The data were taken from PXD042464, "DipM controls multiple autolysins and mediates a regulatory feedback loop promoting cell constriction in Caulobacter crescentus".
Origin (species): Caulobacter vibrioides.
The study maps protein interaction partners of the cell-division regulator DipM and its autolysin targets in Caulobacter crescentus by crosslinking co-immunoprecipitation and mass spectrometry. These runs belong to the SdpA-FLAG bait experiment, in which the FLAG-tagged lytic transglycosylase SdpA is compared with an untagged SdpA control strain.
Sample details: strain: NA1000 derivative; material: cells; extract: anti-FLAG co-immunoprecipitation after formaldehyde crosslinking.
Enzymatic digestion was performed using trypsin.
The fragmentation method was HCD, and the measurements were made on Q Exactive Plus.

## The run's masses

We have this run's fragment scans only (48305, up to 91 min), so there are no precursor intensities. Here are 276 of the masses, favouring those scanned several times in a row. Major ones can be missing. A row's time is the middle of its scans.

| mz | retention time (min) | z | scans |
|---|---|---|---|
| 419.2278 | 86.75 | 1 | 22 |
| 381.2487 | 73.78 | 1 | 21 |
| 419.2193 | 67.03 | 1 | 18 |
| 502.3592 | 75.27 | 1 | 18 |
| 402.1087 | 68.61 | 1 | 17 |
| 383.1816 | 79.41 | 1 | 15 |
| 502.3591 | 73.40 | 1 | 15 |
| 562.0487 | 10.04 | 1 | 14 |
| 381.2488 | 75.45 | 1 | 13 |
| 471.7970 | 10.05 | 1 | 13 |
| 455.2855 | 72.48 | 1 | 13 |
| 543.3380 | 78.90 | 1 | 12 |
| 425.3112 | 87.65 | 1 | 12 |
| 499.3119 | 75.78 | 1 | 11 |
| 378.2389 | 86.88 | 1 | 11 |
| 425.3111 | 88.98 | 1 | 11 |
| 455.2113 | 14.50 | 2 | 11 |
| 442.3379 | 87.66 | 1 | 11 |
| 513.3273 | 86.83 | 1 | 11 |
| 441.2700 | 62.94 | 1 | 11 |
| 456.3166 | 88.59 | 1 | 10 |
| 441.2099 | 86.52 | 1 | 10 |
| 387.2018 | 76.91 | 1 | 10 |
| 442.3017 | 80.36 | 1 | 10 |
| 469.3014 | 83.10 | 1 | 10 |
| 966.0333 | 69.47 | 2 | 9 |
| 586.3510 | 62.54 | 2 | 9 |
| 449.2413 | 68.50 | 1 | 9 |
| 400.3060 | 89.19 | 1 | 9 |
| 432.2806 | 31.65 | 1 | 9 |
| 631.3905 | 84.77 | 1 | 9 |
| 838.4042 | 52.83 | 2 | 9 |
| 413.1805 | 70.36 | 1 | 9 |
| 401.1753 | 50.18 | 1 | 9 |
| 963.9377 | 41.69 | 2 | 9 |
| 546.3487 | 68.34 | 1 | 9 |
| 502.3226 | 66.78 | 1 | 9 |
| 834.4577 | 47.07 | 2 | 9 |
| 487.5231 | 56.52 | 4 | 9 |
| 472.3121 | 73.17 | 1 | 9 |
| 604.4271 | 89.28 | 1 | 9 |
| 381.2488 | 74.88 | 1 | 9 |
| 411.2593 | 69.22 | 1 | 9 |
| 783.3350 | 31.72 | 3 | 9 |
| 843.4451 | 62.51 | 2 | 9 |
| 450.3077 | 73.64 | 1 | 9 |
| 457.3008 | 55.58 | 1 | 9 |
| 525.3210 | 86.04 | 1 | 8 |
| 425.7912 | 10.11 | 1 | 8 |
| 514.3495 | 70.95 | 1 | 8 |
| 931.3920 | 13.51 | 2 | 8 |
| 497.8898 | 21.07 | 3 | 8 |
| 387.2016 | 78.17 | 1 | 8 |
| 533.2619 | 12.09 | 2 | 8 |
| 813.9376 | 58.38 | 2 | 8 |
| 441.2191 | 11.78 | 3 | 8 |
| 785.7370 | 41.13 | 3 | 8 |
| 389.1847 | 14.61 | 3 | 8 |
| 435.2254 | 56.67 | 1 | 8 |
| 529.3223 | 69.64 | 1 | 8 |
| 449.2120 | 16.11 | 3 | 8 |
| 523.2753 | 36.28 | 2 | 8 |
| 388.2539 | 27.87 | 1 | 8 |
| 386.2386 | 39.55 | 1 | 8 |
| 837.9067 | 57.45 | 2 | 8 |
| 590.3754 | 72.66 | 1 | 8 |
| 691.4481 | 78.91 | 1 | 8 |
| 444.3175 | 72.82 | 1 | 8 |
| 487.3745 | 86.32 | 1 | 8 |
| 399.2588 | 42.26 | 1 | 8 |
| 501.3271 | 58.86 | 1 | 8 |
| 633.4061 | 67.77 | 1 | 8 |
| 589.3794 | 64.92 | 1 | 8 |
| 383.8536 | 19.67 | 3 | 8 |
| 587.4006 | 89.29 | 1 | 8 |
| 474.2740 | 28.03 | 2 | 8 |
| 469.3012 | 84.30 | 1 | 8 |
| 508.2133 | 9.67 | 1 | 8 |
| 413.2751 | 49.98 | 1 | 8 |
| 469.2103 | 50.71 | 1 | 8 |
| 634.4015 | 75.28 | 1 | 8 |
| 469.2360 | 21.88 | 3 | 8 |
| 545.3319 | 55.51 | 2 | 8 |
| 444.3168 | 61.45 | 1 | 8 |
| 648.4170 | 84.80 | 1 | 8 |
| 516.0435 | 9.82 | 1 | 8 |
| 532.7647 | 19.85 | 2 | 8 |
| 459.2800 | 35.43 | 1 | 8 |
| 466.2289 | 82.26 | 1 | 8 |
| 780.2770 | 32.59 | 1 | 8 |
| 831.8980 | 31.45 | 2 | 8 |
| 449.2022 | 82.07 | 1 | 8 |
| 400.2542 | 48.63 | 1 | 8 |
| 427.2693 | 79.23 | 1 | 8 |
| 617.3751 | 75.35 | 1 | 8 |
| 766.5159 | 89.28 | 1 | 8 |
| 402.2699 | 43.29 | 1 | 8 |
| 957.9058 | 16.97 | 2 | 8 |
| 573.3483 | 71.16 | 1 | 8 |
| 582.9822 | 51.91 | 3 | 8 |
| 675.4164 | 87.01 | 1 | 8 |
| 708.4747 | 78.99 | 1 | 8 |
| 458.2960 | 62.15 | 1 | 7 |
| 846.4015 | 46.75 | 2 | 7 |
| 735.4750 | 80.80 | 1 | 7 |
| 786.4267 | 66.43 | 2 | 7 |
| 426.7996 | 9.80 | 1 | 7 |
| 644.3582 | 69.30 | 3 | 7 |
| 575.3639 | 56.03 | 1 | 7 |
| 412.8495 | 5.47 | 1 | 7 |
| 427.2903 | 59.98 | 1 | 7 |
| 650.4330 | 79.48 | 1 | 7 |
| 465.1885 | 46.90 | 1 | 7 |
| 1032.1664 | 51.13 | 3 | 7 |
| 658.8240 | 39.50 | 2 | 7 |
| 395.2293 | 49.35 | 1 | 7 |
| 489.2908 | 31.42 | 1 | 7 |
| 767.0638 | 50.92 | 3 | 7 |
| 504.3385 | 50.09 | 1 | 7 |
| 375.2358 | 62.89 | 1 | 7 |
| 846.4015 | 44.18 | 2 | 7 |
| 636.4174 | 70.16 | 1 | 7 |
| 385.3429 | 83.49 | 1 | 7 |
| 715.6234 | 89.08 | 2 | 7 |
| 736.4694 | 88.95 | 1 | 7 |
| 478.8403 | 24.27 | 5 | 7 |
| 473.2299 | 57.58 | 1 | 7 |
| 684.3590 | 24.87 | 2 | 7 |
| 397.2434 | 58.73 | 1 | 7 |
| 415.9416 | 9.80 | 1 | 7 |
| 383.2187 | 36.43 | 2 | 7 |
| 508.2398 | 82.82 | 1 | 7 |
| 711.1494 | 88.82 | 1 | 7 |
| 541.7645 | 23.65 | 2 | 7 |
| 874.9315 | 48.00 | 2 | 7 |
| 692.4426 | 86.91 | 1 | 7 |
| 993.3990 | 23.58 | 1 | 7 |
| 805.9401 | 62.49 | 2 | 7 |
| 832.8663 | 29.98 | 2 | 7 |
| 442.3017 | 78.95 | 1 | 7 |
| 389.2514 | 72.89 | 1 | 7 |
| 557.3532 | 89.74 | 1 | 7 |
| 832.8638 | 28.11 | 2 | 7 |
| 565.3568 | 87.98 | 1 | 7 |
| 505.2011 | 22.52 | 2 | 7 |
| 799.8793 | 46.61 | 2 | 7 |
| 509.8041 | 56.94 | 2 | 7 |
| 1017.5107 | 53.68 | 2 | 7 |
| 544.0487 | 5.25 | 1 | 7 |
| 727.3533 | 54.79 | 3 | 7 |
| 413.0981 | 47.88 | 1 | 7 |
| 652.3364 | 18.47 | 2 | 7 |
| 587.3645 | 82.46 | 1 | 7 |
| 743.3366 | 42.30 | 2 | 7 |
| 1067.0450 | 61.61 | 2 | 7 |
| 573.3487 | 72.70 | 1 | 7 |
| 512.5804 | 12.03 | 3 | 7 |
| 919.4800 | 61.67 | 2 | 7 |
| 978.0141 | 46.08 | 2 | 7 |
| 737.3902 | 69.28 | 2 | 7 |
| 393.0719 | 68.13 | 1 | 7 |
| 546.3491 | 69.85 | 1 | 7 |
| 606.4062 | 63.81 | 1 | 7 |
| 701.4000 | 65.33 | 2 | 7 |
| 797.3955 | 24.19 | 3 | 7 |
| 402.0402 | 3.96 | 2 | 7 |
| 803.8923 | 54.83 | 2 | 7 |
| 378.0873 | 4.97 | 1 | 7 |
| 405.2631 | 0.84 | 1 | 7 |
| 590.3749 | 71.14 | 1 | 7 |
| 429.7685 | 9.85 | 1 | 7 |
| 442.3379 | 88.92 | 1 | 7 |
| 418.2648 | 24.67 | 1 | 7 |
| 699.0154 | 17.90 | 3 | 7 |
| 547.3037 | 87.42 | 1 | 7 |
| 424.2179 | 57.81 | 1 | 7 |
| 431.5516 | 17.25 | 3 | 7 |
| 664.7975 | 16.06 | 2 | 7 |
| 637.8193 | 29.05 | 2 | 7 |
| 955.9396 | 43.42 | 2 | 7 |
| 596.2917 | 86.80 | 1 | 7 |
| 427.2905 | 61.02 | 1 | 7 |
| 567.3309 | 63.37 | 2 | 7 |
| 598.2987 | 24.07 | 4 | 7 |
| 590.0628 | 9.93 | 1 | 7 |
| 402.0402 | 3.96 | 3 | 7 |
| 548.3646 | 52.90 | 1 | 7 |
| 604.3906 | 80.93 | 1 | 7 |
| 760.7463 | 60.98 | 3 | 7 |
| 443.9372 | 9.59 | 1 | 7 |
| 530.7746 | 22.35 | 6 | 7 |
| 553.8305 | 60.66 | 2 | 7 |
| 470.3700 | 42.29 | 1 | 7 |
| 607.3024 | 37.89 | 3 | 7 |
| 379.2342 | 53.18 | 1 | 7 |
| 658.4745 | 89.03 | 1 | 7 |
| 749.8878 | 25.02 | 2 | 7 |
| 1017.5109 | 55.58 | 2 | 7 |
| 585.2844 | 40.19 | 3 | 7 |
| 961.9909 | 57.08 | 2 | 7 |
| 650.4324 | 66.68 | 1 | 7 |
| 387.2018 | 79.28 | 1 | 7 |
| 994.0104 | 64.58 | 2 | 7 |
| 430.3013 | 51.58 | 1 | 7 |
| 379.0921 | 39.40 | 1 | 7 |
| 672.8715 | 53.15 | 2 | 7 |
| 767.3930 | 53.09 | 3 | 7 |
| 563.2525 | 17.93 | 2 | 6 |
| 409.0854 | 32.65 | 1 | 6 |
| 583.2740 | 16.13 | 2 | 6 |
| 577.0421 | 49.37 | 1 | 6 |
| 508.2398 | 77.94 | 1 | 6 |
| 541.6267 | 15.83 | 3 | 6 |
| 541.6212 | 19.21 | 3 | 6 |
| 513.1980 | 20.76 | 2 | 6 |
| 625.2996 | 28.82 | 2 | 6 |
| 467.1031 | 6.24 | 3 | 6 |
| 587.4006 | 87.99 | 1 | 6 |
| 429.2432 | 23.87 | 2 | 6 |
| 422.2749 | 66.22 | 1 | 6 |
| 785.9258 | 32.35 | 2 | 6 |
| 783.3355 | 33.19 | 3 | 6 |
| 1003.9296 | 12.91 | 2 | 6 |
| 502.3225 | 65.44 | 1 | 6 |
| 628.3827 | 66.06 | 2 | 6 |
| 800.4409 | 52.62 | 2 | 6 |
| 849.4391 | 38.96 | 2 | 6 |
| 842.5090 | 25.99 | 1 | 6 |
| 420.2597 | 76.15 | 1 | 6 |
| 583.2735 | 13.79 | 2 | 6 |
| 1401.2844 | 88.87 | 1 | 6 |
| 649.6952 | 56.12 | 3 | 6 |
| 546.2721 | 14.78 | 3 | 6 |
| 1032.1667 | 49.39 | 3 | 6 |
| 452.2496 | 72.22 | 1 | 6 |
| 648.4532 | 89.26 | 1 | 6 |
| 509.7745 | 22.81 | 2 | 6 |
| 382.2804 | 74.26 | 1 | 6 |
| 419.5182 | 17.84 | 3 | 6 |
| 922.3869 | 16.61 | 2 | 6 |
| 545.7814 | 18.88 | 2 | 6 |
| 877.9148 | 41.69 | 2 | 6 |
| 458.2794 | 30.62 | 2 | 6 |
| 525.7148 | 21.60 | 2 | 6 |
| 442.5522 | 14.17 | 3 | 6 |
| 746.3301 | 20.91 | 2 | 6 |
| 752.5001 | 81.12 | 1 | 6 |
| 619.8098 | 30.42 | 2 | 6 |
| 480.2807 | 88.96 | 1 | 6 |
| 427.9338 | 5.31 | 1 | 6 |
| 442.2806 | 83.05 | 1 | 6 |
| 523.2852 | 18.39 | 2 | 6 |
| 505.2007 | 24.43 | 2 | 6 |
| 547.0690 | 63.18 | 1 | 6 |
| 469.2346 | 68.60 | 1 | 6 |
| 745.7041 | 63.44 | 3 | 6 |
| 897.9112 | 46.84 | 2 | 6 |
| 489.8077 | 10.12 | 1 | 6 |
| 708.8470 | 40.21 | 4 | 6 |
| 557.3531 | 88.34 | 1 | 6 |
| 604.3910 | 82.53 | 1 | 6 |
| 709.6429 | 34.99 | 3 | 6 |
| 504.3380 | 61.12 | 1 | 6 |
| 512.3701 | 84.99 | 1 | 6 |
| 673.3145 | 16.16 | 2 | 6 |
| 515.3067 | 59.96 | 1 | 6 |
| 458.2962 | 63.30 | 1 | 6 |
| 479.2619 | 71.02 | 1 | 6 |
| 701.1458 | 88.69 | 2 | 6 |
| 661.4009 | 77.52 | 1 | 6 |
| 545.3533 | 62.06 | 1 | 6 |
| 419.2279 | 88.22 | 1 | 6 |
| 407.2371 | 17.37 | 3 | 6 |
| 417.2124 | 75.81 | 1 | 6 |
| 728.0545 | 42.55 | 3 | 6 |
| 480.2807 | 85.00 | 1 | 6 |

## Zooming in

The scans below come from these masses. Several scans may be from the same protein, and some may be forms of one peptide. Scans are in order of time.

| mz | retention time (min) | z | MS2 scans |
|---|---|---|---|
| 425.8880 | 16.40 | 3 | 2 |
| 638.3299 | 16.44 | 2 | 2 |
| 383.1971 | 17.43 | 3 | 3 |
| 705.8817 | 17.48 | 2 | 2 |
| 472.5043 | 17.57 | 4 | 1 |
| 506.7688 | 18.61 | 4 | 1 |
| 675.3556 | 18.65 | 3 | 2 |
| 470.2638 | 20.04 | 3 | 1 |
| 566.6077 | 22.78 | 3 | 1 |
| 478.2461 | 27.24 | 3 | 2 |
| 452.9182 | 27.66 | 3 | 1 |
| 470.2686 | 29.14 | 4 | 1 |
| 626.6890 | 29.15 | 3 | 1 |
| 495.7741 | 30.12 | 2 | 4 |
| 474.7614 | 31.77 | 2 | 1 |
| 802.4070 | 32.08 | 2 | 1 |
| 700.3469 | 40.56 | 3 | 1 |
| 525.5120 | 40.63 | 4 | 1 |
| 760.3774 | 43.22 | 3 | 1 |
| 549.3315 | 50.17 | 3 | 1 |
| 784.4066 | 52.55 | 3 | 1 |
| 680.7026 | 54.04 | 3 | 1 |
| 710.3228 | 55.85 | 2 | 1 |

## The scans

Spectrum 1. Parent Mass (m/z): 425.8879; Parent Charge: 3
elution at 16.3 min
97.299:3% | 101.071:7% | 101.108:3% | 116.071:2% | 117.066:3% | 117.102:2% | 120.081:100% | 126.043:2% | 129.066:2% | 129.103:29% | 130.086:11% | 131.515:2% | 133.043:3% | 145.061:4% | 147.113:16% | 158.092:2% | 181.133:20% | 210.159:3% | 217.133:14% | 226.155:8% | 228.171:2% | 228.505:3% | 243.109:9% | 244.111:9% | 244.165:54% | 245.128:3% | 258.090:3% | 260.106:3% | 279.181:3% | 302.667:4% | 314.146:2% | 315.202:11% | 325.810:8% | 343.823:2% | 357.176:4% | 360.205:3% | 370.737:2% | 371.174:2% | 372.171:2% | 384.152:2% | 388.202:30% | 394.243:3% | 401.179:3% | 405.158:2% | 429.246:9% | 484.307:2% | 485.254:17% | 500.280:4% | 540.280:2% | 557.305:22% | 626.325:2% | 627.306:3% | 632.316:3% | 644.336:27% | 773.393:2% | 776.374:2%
Annotation:
120.081,F immonium
244.165,y2
388.202,b3
129.103,y1-H2O
644.336,y7
557.305,y6
485.254,b4
147.113,y1
217.133,internal-PF-CO
130.086,y1-NH3
315.202,y3
429.246,y4
243.109,internal-GAN
226.155,y2-H2O
101.071,internal-GA-CO
500.280,y5
145.061,internal-SG
101.108,a1
260.106,internal-VC[Carbamidomethyl]
133.043,C(cam) immonium
245.128,internal-PF
258.090,internal-C[Carbamidomethyl]P
632.316,b5
360.205,a3
210.159,b2-H2O
627.306,y7-NH3
117.066,internal-SG-CO
773.393,y8-H2O
540.280,y6-NH3
626.325,y7-H2O
776.374,b7
129.066,internal-GA
228.171,b2
314.146,internal-GANA
371.174,b3-NH3
405.158,internal-C[Carbamidomethyl]PF
First choice: KVC[Carbamidomethyl]PFSGANAPK, 0.99
Source protein: Small ribosomal subunit protein bS18 (rpsR, B8GVN5)

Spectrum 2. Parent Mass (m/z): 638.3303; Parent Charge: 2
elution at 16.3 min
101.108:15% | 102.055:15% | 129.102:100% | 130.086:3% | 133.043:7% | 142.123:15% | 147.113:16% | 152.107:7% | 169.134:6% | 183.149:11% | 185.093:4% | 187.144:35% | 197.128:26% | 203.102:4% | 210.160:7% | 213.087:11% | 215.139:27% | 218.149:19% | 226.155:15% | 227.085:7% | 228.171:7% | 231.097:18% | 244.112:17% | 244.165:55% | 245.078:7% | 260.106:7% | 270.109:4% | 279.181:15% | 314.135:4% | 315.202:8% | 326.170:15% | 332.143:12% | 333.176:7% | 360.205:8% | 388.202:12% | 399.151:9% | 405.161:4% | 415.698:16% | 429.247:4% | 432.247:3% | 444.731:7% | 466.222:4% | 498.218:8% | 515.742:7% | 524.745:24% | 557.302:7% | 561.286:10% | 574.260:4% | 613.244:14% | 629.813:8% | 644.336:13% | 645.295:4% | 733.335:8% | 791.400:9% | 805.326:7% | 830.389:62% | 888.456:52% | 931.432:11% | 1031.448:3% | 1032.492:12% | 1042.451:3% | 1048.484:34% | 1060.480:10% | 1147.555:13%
The same neutral mass as scan 1, at another charge and at about the same time. Shared peaks include that scan's b2, b3, y1, y2, y3, y4, y6 and y7.
Annotation:
129.102,y1-H2O
830.389,b8-NH3
244.165,y2
888.456,y9
1048.484,y10
524.745,y10^2
147.113,y1
415.698,b8-NH3^2
226.155,y2-H2O
101.108,a1
644.336,y7
1147.555,y11
388.202,b3
1032.492,b10
791.400,y8
315.202,y3
360.205,a3
629.813,prec-NH3^2
260.106,internal-VC[Carbamidomethyl]
444.731,y9^2
515.742,y10-H2O^2
228.171,b2
133.043,C(cam) immonium
557.302,y6
210.160,b2-H2O
574.260,internal-PFSGAN
405.161,internal-C[Carbamidomethyl]PF
429.247,y4
130.086,y1-NH3
First choice: KVC[Carbamidomethyl]PFSGANAPK, 0.99
Source protein: Small ribosomal subunit protein bS18 (rpsR, B8GVN5)
Probable second peptide in the scan: LTETPGDEVDAK (2+, m/z 637.81): b2 215.139, y2 218.149, y3 333.176, y4 432.247, y5 561.286, y7 733.335, y9 931.432, y10 1060.480

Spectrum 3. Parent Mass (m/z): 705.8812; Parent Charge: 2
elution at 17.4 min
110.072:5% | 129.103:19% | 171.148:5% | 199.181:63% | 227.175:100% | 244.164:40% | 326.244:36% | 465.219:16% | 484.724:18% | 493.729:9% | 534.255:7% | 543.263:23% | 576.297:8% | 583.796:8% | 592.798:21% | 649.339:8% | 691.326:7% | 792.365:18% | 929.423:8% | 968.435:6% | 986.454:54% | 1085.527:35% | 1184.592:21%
Annotation:
227.175,b2
199.181,a2
986.454,y10
244.164,y2
326.244,b3
1085.527,y11
543.263,y11^2
592.798,y12^2
1184.592,y12
129.103,y1-H2O
484.724,y10-H2O^2
792.365,y8
465.219,y9^2
493.729,y10^2
649.339,y13^2
583.796,y12-H2O^2
929.423,y9
576.297,y6
691.326,y7
534.255,y11-H2O^2
968.435,y10-H2O
110.072,H immonium
First choice: IIVVGHTDTSGSPK, 0.99
Source protein: Outer membrane protein (CCNA_03609, A0A0H3CCM9)

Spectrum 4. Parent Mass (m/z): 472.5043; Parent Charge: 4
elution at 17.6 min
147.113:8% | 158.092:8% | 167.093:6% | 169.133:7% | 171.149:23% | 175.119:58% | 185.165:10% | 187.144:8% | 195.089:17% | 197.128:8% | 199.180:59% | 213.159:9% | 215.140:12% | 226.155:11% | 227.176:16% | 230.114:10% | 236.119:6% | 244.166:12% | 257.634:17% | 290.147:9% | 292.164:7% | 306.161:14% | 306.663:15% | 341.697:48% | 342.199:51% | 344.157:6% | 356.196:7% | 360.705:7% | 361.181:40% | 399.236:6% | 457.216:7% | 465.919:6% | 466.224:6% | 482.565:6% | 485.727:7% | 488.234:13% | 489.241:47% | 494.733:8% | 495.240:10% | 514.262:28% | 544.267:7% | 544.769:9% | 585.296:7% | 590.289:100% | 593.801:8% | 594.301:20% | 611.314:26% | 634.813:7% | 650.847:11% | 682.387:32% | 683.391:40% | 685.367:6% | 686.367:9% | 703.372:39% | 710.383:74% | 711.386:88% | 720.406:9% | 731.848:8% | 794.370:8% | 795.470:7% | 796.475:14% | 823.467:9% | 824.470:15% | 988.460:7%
Against scan 3, this peptide measures about 476.24 Da heavier. Recurring here: that scan's b2. Moved by the same mass, divided by the ion's charge: that scan's y2 to 720.406 (y6 here), y10^2 to 731.848 (y14^2 here).
Annotation:
199.180,a2
703.372,y6-NH3
227.176,b2
488.234,y14^3
720.406,y6
731.848,y14^2
147.113,y1
634.813,y12^2
360.705,y6^2
First choice: IIVVGHTDTSGSPKYNAK, 0.90
Source protein: Outer membrane protein (CCNA_03609, A0A0H3CCM9)
Probable second peptide in the scan: LERDPVITQADR (3+, m/z 471.59): y1 175.119, y2 290.147, y3 361.181, b3 399.236, y4 489.241, b4 514.262, y5 590.289, b5 611.314, b6 710.383, b7 823.467

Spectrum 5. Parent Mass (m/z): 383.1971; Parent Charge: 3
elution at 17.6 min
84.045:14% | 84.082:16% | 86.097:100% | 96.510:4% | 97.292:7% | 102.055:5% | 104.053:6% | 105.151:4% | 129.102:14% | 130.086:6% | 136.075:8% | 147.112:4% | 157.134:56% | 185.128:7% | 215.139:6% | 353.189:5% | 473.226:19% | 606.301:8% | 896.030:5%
Annotation:
86.097,L/I immonium
157.134,a2
473.226,y8-H2O^2
84.082,K-NH3 immonium
84.045,E-H2O immonium
129.102,y1-H2O
606.301,y5
185.128,b2
104.053,M immonium
130.086,y1-NH3
353.189,y6^2
102.055,E immonium
147.112,y1
First choice: ALEEVMRGDK, 0.90
Source protein: Lon protease (lon, B8GX12)

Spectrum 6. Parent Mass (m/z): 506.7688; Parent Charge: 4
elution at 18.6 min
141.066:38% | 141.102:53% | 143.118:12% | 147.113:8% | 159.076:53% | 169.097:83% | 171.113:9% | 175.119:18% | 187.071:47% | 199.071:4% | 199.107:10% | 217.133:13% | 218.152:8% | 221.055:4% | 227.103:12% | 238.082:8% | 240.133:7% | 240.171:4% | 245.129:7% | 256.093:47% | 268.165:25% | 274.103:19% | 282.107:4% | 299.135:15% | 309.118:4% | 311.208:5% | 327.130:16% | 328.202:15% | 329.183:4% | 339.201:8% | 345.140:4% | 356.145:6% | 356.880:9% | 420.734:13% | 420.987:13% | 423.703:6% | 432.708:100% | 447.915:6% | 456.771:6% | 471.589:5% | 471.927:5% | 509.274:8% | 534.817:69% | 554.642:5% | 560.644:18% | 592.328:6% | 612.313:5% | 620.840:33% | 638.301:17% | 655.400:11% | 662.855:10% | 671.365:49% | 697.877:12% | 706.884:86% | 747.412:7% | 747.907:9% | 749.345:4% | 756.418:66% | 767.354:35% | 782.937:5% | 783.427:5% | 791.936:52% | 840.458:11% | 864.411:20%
Annotation:
706.884,y13^2
169.097,internal-AP
534.817,y9^2
756.418,y14^2
159.076,a2
141.102,internal-AP-CO
791.936,y15^2
671.365,y12^2
187.071,b2
256.093,b3-H2O
620.840,y11^2
268.165,internal-PAV
274.103,b3
560.644,y16^3
175.119,y1
327.130,b4-H2O
328.202,y5^2
227.103,internal-EP
143.118,internal-AV-CO
697.877,y13-H2O^2
840.458,y16^2
655.400,y5
662.855,y12-NH3^2
199.107,internal-EP-CO
171.113,internal-AV
747.907,y14-NH3^2
356.880,y9^3
339.201,internal-APAV
747.412,y14-H2O^2
240.133,internal-APA
456.771,y7^2
447.915,y12^3
592.328,y10^2
471.927,y13^3 13C
782.937,y15-H2O^2
783.427,y15-NH3^2
471.589,y13^3
345.140,b4
329.183,internal-VATG
First choice: GESAPAVATGDGVKEPLNRR, 0.99
Source protein: Outer membrane protein (CCNA_03609, A0A0H3CCM9)

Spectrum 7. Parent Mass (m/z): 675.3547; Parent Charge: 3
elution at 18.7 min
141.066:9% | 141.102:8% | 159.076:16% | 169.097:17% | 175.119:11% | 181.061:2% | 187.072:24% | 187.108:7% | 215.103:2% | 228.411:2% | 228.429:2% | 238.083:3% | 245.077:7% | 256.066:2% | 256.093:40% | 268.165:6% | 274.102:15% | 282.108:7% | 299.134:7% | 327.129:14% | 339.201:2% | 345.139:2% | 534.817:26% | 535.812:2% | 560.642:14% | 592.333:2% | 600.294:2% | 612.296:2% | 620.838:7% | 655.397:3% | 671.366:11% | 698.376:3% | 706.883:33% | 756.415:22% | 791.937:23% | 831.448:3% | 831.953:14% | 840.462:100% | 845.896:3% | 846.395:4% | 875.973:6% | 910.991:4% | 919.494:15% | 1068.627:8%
The same neutral mass as scan 6, in a different charge state and at about the same time. Recurring here: that scan's y9^2, y10^2, y11^2, y12^2, y13^2, y14^2, y15^2 and y16^2.
Annotation:
840.462,y16^2
256.093,b3-H2O
706.883,y13^2
534.817,y9^2
187.072,b2
791.937,y15^2
756.415,y14^2
169.097,internal-AP
159.076,a2
919.494,y18^2
274.102,b3
327.129,b4-H2O
831.953,y16-NH3^2
175.119,y1
671.366,y12^2
141.102,internal-AP-CO
1068.627,y9
620.838,y11^2
268.165,internal-PAV
875.973,y17^2
910.991,y18-NH3^2
831.448,y16-H2O^2
655.397,y5
698.376,y13-NH3^2
345.139,b4
612.296,b7
339.201,internal-APAV
592.333,y10^2
First choice: GESAPAVATGDGVKEPLNRR, 0.99
Source protein: Outer membrane protein (CCNA_03609, A0A0H3CCM9)

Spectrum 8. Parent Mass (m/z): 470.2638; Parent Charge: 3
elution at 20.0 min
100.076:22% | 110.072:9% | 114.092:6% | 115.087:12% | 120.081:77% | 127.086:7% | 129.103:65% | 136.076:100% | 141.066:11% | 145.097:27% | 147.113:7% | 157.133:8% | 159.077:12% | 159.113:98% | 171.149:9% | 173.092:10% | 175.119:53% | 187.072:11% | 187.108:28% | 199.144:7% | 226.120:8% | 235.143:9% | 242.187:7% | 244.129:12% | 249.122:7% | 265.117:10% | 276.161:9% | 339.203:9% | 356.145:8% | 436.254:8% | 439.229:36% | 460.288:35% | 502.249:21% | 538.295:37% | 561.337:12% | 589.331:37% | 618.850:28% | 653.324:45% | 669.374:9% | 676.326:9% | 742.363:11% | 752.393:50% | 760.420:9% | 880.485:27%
Annotation:
136.076,Y immonium
175.119,y1
752.393,y6
653.324,y5
538.295,y4
439.229,y3
618.850,y10^2
880.485,y7
145.097,a2
244.129,internal-DK
561.337,y9^2
173.092,b2
265.117,internal-TY
669.374,y11^2
242.187,internal-KL
First choice: ATDKLKVDVTYR, 0.99
Source protein: Outer membrane protein (CCNA_03609, A0A0H3CCM9)

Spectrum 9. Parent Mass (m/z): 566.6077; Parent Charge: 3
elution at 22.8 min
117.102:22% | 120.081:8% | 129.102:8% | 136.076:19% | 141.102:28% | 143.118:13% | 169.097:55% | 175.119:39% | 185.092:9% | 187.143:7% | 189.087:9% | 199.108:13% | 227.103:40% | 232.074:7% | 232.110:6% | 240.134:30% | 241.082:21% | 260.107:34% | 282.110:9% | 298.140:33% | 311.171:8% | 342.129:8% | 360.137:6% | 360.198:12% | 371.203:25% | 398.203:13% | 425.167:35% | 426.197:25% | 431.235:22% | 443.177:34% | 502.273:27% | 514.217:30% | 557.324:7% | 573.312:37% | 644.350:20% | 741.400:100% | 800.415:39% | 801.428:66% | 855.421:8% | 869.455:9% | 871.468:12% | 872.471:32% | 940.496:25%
Annotation:
741.400,y9
169.097,internal-AP
227.103,internal-PE
175.119,y1
573.312,y7
443.177,b4-H2O
298.140,internal-APE
240.134,internal-APA
514.217,b5-H2O
141.102,internal-AP-CO
502.273,y6
426.197,internal-PEAGA
371.203,y9^2
940.496,y12
431.235,y5
241.082,b2-H2O
644.350,y8
199.108,internal-PE-CO
360.198,y4
869.455,y11
342.129,b3-H2O
311.171,internal-APAA
360.137,b3
First choice: [Acetyl]-TDTTAPEAGAPAAAAGGAR, 0.99
Source protein: Small ribosomal subunit protein bS18 (rpsR, B8GVN5)

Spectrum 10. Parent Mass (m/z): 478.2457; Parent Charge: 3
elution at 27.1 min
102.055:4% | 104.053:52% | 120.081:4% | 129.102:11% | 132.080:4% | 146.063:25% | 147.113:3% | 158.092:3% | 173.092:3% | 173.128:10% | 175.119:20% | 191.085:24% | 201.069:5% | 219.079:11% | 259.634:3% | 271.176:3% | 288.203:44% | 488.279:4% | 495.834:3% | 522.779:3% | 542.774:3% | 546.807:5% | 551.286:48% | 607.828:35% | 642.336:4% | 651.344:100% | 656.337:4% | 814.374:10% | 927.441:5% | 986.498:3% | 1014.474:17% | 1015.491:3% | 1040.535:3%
Annotation:
651.344,y12^2
104.053,M immonium
551.286,y10^2
288.203,y2
607.828,y11^2
191.085,a2
175.119,y1
219.079,b2
201.069,b2-H2O
927.441,b9-H2O
642.336,y12-H2O^2
488.279,y4
102.055,E immonium
271.176,y2-NH3
158.092,y1-NH3
542.774,y10-NH3^2
522.779,y9^2
First choice: MSLGGVRDEAEIR, 0.99
Source protein: Lon protease (lon, B8GX12)

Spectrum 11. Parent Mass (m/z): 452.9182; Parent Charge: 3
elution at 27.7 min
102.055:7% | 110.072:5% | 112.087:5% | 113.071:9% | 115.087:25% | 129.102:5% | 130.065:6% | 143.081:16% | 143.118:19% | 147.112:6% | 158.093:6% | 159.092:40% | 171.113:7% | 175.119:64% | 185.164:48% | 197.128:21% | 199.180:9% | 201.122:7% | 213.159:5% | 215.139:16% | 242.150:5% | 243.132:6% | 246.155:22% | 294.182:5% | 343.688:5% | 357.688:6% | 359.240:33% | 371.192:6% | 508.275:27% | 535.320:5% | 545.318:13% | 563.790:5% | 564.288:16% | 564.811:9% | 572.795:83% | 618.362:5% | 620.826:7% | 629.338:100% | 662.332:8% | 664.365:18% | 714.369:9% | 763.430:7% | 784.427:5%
Annotation:
629.338,y10^2
572.795,y9^2
175.119,y1
185.164,a2
159.092,W immonium
359.240,y3
508.275,y8^2
246.155,y2
215.139,internal-LE-CO
564.288,y9-NH3^2
545.318,y4
102.055,E immonium
620.826,y10-NH3^2
158.093,y1-NH3
243.132,internal-LE
213.159,b2
563.790,y9-H2O^2
112.087,R-NH3 immonium
First choice: VLERENAWLAR, 0.99
Source protein: ATP-binding protein Uup (uup, Q45978)

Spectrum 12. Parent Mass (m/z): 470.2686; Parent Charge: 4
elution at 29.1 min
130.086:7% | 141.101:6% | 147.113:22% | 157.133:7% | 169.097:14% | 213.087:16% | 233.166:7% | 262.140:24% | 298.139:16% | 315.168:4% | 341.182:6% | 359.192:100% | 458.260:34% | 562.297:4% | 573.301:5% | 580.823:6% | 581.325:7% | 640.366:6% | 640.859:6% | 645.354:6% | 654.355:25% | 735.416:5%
Annotation:
359.192,y3
458.260,y4
654.355,b12^2
262.140,y2
147.113,y1
213.087,internal-PD
298.139,internal-PAE
169.097,internal-PA
157.133,a2
130.086,y1-NH3
581.325,b11^2 13C
645.354,b12-H2O^2
580.823,b11^2
341.182,y3-H2O
141.101,internal-PA-CO
735.416,b7
315.168,internal-AKD
First choice: LAKDHGLKPAEFIVPDK, 0.90
Source protein: Lon protease (lon, B8GX12)

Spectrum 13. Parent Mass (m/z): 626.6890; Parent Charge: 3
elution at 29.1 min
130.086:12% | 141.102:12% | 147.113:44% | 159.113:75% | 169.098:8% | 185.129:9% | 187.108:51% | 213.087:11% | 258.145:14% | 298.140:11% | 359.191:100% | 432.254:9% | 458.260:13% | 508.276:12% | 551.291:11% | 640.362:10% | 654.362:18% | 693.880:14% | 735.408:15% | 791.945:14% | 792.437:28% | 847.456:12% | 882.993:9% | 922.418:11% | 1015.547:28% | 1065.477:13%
Same neutral mass as scan 12, at another charge and at about the same time. The peaks in common include that scan's b7, b12^2, y1, y3 and y4.
Annotation:
359.191,y3
147.113,y1
1015.547,y9
654.362,b12^2
735.408,b7
458.260,y4
847.456,y7
130.086,y1-NH3
141.102,internal-PA-CO
508.276,y9^2
298.140,internal-PAE
213.087,internal-PD
882.993,y16^2
185.129,b2
432.254,b8^2
169.098,internal-PA
First choice: LAKDHGLKPAEFIVPDK, 0.99
Source protein: Lon protease (lon, B8GX12)

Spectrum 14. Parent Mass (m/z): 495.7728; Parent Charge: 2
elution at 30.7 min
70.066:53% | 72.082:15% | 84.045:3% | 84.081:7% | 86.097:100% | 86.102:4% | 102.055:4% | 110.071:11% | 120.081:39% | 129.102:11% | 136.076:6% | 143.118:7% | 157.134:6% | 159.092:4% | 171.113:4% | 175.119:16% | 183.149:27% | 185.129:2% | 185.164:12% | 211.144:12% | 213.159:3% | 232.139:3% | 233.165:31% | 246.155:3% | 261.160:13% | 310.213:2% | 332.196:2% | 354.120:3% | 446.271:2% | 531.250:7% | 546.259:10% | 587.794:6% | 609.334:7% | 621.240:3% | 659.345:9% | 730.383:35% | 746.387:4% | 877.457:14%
Annotation:
86.097,L/I immonium
120.081,F immonium
730.383,y6
233.165,a2
175.119,y1
877.457,y7
261.160,b2
546.259,y4
659.345,y5
157.134,internal-AL-CO
102.055,E immonium
84.045,E-H2O immonium
185.129,internal-AL
332.196,b3
First choice: LFALNQER, 0.99
Source protein: site-specific DNA-methyltransferase (adenine-specific) (CCNA_00869, A0A0H3C6H9)

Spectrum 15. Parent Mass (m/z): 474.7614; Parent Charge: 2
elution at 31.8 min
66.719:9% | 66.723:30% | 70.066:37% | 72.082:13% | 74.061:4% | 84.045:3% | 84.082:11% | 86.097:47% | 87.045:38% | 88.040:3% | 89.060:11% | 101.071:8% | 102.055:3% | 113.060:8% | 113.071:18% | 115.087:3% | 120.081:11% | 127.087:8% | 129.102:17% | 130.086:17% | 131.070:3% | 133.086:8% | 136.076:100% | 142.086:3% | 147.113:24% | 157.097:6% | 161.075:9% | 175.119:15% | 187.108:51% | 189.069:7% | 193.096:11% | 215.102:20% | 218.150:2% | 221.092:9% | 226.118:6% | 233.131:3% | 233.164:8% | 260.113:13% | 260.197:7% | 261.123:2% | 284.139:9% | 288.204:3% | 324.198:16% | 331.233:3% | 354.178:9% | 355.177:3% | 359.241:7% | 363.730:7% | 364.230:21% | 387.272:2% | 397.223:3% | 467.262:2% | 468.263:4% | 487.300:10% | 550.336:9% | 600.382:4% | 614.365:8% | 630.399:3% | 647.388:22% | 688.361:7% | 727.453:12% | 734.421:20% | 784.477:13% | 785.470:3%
Annotation:
136.076,Y immonium
187.108,a2
86.097,L/I immonium
70.066,P immonium
647.388,y5
734.421,y6
215.102,b2
324.198,y5^2
175.119,y1
72.082,V immonium
550.336,y4
88.040,a1
233.131,internal-PY-CO
288.204,y2
387.272,y3
261.123,internal-PY
First choice: DVSPYVLR, 0.99
Source protein: ABC transporter permease (CCNA_01588, A0A0H3C9T8)

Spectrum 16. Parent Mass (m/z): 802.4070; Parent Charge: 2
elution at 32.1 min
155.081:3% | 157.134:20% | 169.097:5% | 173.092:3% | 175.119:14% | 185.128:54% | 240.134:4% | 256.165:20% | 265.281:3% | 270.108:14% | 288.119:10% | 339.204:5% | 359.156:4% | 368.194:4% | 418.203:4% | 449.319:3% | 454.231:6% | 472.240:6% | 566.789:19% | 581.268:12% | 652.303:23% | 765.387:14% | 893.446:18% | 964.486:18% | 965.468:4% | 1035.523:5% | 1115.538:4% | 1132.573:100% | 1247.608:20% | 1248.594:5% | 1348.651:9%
Annotation:
1132.573,y10
185.128,b2
652.303,y5
256.165,b3
1247.608,y11
157.134,a2
566.789,y10^2
964.486,y8
893.446,y7
765.387,y6
175.119,y1
270.108,internal-ATD-H2O
581.268,y4
288.119,internal-ATD
1348.651,y12
472.240,b5
454.231,b5-H2O
339.204,b4-H2O
1035.523,y9
169.097,internal-PA
240.134,internal-PAA
418.203,y3
359.156,internal-AATD
368.194,internal-PAAQ
1115.538,y10-NH3
173.092,internal-AT
155.081,internal-AT-H2O
First choice: LAATDPAAQIAYQDR, 0.99
Source protein: ABC transporter permease (CCNA_01588, A0A0H3C9T8)

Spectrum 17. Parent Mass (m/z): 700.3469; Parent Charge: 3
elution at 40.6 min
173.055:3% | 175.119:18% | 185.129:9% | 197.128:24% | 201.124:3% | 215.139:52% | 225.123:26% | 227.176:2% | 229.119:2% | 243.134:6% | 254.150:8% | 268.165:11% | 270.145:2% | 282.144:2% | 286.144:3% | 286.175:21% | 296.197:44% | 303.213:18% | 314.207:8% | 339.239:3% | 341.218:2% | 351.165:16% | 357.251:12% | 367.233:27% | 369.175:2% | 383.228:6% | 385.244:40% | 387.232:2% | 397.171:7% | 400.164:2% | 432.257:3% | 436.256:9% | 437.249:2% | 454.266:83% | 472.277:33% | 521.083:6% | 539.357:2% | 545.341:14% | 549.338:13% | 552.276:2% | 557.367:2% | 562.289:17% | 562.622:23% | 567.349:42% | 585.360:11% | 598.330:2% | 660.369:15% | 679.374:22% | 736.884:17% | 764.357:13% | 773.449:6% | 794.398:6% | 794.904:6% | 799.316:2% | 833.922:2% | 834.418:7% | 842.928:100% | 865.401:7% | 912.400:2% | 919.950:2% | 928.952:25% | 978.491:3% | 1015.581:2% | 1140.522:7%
Annotation:
842.928,y14^2
215.139,a2
225.123,b2-H2O
928.952,y16^2
679.374,y11^2
303.213,y2
175.119,y1
736.884,y12^2
660.369,y5
545.341,y4
834.418,y14-NH3^2
397.171,b4-H2O
794.904,y13^2 13C
243.134,b2
794.398,y13^2
773.449,y6
432.257,y3
1015.581,y8
833.922,y14-H2O^2
919.950,y16-H2O^2
282.144,b3-H2O
387.232,y6^2
First choice: ELGDPDDARDELIDLEKR, 0.99
Source protein: Lon protease (lon, B8GX12)
Probable second peptide in the scan: FGAM[Oxidation]LTPDDYVR (2+, m/z 700.83): y3 437.249, y4 552.276, y6 764.357, y7 865.401, y8 978.491

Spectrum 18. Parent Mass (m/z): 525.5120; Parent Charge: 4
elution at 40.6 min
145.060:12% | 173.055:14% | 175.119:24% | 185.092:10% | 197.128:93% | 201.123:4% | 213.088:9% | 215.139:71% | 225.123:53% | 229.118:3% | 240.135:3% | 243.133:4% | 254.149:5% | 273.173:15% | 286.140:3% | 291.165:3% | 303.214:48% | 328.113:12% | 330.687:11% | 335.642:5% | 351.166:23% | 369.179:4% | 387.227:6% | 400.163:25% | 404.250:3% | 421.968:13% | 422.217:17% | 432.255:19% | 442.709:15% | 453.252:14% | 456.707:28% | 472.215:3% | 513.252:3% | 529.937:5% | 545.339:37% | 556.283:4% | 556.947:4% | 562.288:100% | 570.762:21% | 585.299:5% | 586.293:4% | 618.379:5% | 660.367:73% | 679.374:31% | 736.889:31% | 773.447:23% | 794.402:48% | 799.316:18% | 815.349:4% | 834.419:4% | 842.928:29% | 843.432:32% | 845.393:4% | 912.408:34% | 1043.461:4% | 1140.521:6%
The same neutral mass as scan 17, at another charge and at about the same time. Recurring here: that scan's y4, y5, y6, y6^2, y11^2, y12^2, y13^2 and y14^2.
Annotation:
562.288,y14^3
660.367,y5
215.139,a2
225.123,b2-H2O
303.214,y2
794.402,y13^2
545.339,y4
843.432,y14^2 13C
679.374,y11^2
736.889,y12^2
842.928,y14^2
175.119,y1
773.447,y6
432.255,y3
273.173,y4^2
173.055,internal-GD
453.252,y11^3
145.060,internal-GD-CO
328.113,internal-DPD
330.687,y5^2
185.092,internal-DP-CO
213.088,internal-DP
387.227,y6^2
529.937,y13^3
243.133,b2
834.419,y14-NH3^2
201.123,internal-ID-CO
472.215,internal-ARDE
229.118,internal-ID
286.140,internal-LGD
First choice: ELGDPDDARDELIDLEKR, 0.99
Source protein: Lon protease (lon, B8GX12)

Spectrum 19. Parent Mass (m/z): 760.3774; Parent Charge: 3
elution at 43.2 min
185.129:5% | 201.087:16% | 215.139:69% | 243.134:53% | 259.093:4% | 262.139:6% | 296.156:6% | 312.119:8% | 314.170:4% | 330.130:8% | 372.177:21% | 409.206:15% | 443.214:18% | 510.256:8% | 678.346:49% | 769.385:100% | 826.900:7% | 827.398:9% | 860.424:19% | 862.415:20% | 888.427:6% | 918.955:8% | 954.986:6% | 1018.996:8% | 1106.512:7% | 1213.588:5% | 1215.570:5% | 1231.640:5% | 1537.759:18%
Annotation:
769.385,y13^2
215.139,a2
243.134,b2
678.346,y6
372.177,b3
862.415,y15^2
443.214,b4
1537.759,y13
201.087,internal-EA
409.206,y3
827.398,y14^2 13C
510.256,y4
330.130,internal-EEA
312.119,internal-EEA-H2O
918.955,y16^2
1018.996,y18^2
826.900,y14^2
262.139,y2
1213.588,y10
185.129,internal-AL
314.170,internal-EAL
259.093,internal-EE
First choice: LEEALADPNLYTRDPATFDK, 0.99
Source protein: ATP-binding protein Uup (uup, Q45978)

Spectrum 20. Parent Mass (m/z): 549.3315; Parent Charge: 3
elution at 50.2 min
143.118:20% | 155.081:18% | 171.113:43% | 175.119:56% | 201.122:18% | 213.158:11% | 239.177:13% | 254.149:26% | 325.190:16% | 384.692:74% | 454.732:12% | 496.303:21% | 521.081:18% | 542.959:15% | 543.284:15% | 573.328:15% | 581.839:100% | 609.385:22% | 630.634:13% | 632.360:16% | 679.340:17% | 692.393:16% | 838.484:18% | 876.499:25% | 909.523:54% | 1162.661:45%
Annotation:
581.839,y11^2
175.119,y1
909.523,b10
1162.661,y11
171.113,b2
254.149,internal-PGV
609.385,y5
496.303,y4
143.118,a2
155.081,internal-PG
201.122,internal-VT
838.484,y7
632.360,y12^2
573.328,y11-NH3^2
213.158,internal-LV
First choice: LGLVTPGVATQLALHR, 0.99
Source protein: ABC transporter permease (CCNA_01588, A0A0H3C9T8)

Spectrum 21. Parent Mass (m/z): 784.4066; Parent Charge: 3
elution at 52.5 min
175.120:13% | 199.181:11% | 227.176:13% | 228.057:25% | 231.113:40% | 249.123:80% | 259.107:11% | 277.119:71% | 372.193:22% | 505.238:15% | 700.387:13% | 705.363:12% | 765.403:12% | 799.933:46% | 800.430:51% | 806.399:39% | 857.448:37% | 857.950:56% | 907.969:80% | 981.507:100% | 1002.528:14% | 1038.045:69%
Annotation:
981.507,y18^2
907.969,y17^2
249.123,a2
277.119,b2
1038.045,y19^2
857.950,y16^2 13C
800.430,y15^2 13C
799.933,y15^2
806.399,y8
857.448,y16^2
372.193,b3-H2O
505.238,y5
1002.528,y10
175.120,y1
700.387,y13^2
705.363,y7
259.107,b2-H2O
First choice: EFLFTDAQLRQPVTSLSGGER, 0.99
Source protein: ATP-binding protein Uup (uup, Q45978)

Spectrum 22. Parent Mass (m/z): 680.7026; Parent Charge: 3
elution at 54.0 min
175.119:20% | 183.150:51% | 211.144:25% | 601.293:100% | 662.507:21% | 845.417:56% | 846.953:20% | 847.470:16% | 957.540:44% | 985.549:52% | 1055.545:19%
Annotation:
601.293,y5
845.417,y7
985.549,b9
183.150,internal-PI-CO
211.144,internal-PI
846.953,y15^2
175.119,y1
1055.545,y9
First choice: LAYPIRDGVPIMLPEEAR, 0.90
Source protein: UPF0434 protein CCNA_00107 (CCNA_00107, B8GXJ8)

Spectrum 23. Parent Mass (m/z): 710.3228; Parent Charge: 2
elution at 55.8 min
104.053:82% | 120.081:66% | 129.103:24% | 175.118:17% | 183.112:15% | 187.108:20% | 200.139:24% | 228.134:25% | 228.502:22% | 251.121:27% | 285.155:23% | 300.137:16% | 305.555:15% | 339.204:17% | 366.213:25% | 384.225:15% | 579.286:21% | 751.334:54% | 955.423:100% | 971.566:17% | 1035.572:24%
Annotation:
955.423,y9
104.053,M immonium
120.081,F immonium
751.334,y7
579.286,y5
187.108,b2
175.118,y1
300.137,b3-H2O
First choice: VSMFGFGDGFAER, 0.90
Source protein: site-specific DNA-methyltransferase (adenine-specific) (CCNA_00869, A0A0H3C6H9)

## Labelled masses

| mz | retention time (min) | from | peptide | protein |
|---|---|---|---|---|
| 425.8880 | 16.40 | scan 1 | KVC[Carbamidomethyl]PFSGANAPK | rpsR |
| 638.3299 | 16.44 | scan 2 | KVC[Carbamidomethyl]PFSGANAPK | rpsR |
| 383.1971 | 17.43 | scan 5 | ALEEVMRGDK | lon |
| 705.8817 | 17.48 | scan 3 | IIVVGHTDTSGSPK | Outer membrane protein (A0A0H3CCM9) |
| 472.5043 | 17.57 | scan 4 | IIVVGHTDTSGSPKYNAK | Outer membrane protein (A0A0H3CCM9) |
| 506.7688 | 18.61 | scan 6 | GESAPAVATGDGVKEPLNRR | Outer membrane protein (A0A0H3CCM9) |
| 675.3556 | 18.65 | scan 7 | GESAPAVATGDGVKEPLNRR | Outer membrane protein (A0A0H3CCM9) |
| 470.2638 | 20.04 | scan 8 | ATDKLKVDVTYR | Outer membrane protein (A0A0H3CCM9) |
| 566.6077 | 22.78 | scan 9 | [Acetyl]-TDTTAPEAGAPAAAAGGAR | rpsR |
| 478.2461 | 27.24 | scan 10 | MSLGGVRDEAEIR | lon |
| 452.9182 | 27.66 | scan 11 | VLERENAWLAR | uup |
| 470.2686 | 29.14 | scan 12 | LAKDHGLKPAEFIVPDK | lon |
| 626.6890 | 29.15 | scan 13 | LAKDHGLKPAEFIVPDK | lon |
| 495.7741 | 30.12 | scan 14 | LFALNQER | site-specific DNA-methyltransferase (adenine-specific) (A0A0H3C6H9) |
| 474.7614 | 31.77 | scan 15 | DVSPYVLR | ABC transporter permease (A0A0H3C9T8) |
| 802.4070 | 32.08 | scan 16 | LAATDPAAQIAYQDR | ABC transporter permease (A0A0H3C9T8) |
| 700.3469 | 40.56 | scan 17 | ELGDPDDARDELIDLEKR | lon |
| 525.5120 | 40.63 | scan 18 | ELGDPDDARDELIDLEKR | lon |
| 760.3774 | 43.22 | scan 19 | LEEALADPNLYTRDPATFDK | uup |
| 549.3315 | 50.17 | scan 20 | LGLVTPGVATQLALHR | ABC transporter permease (A0A0H3C9T8) |
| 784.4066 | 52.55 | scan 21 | EFLFTDAQLRQPVTSLSGGER | uup |
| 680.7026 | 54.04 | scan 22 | LAYPIRDGVPIMLPEEAR | CCNA_00107 |
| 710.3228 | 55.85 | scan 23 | VSMFGFGDGFAER | site-specific DNA-methyltransferase (adenine-specific) (A0A0H3C6H9) |

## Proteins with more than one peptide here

- Scans 1, 2 and 9: 2 peptides of Small ribosomal subunit protein bS18 (rpsR, B8GVN5). These scans cover residues 2-20 and 28-39 of its 92 residues.
- Scans 3, 4, 6, 7 and 8: 4 peptides of Outer membrane protein (CCNA_03609, A0A0H3CCM9). These scans cover residues 205-216, 329-346 and 375-394 of its 401 residues.
- Scans 5, 10, 12, 13, 17 and 18: 4 peptides of Lon protease (lon, B8GX12). These scans cover residues 35-44, 236-253, 376-388 and 506-522 of its 799 residues.
- Scans 11, 19 and 21: 3 peptides of ATP-binding protein Uup (uup, Q45978). These scans cover residues 226-236, 392-412 and 558-577 of its 608 residues.
- Scans 14 and 23: 2 peptides of site-specific DNA-methyltransferase (adenine-specific) (CCNA_00869, A0A0H3C6H9). These scans cover residues 623-635 and 973-980 of its 985 residues.
- Scans 15, 16 and 20: 3 peptides of ABC transporter permease (CCNA_01588, A0A0H3C9T8). These scans cover residues 97-104 and 351-381 of its 451 residues.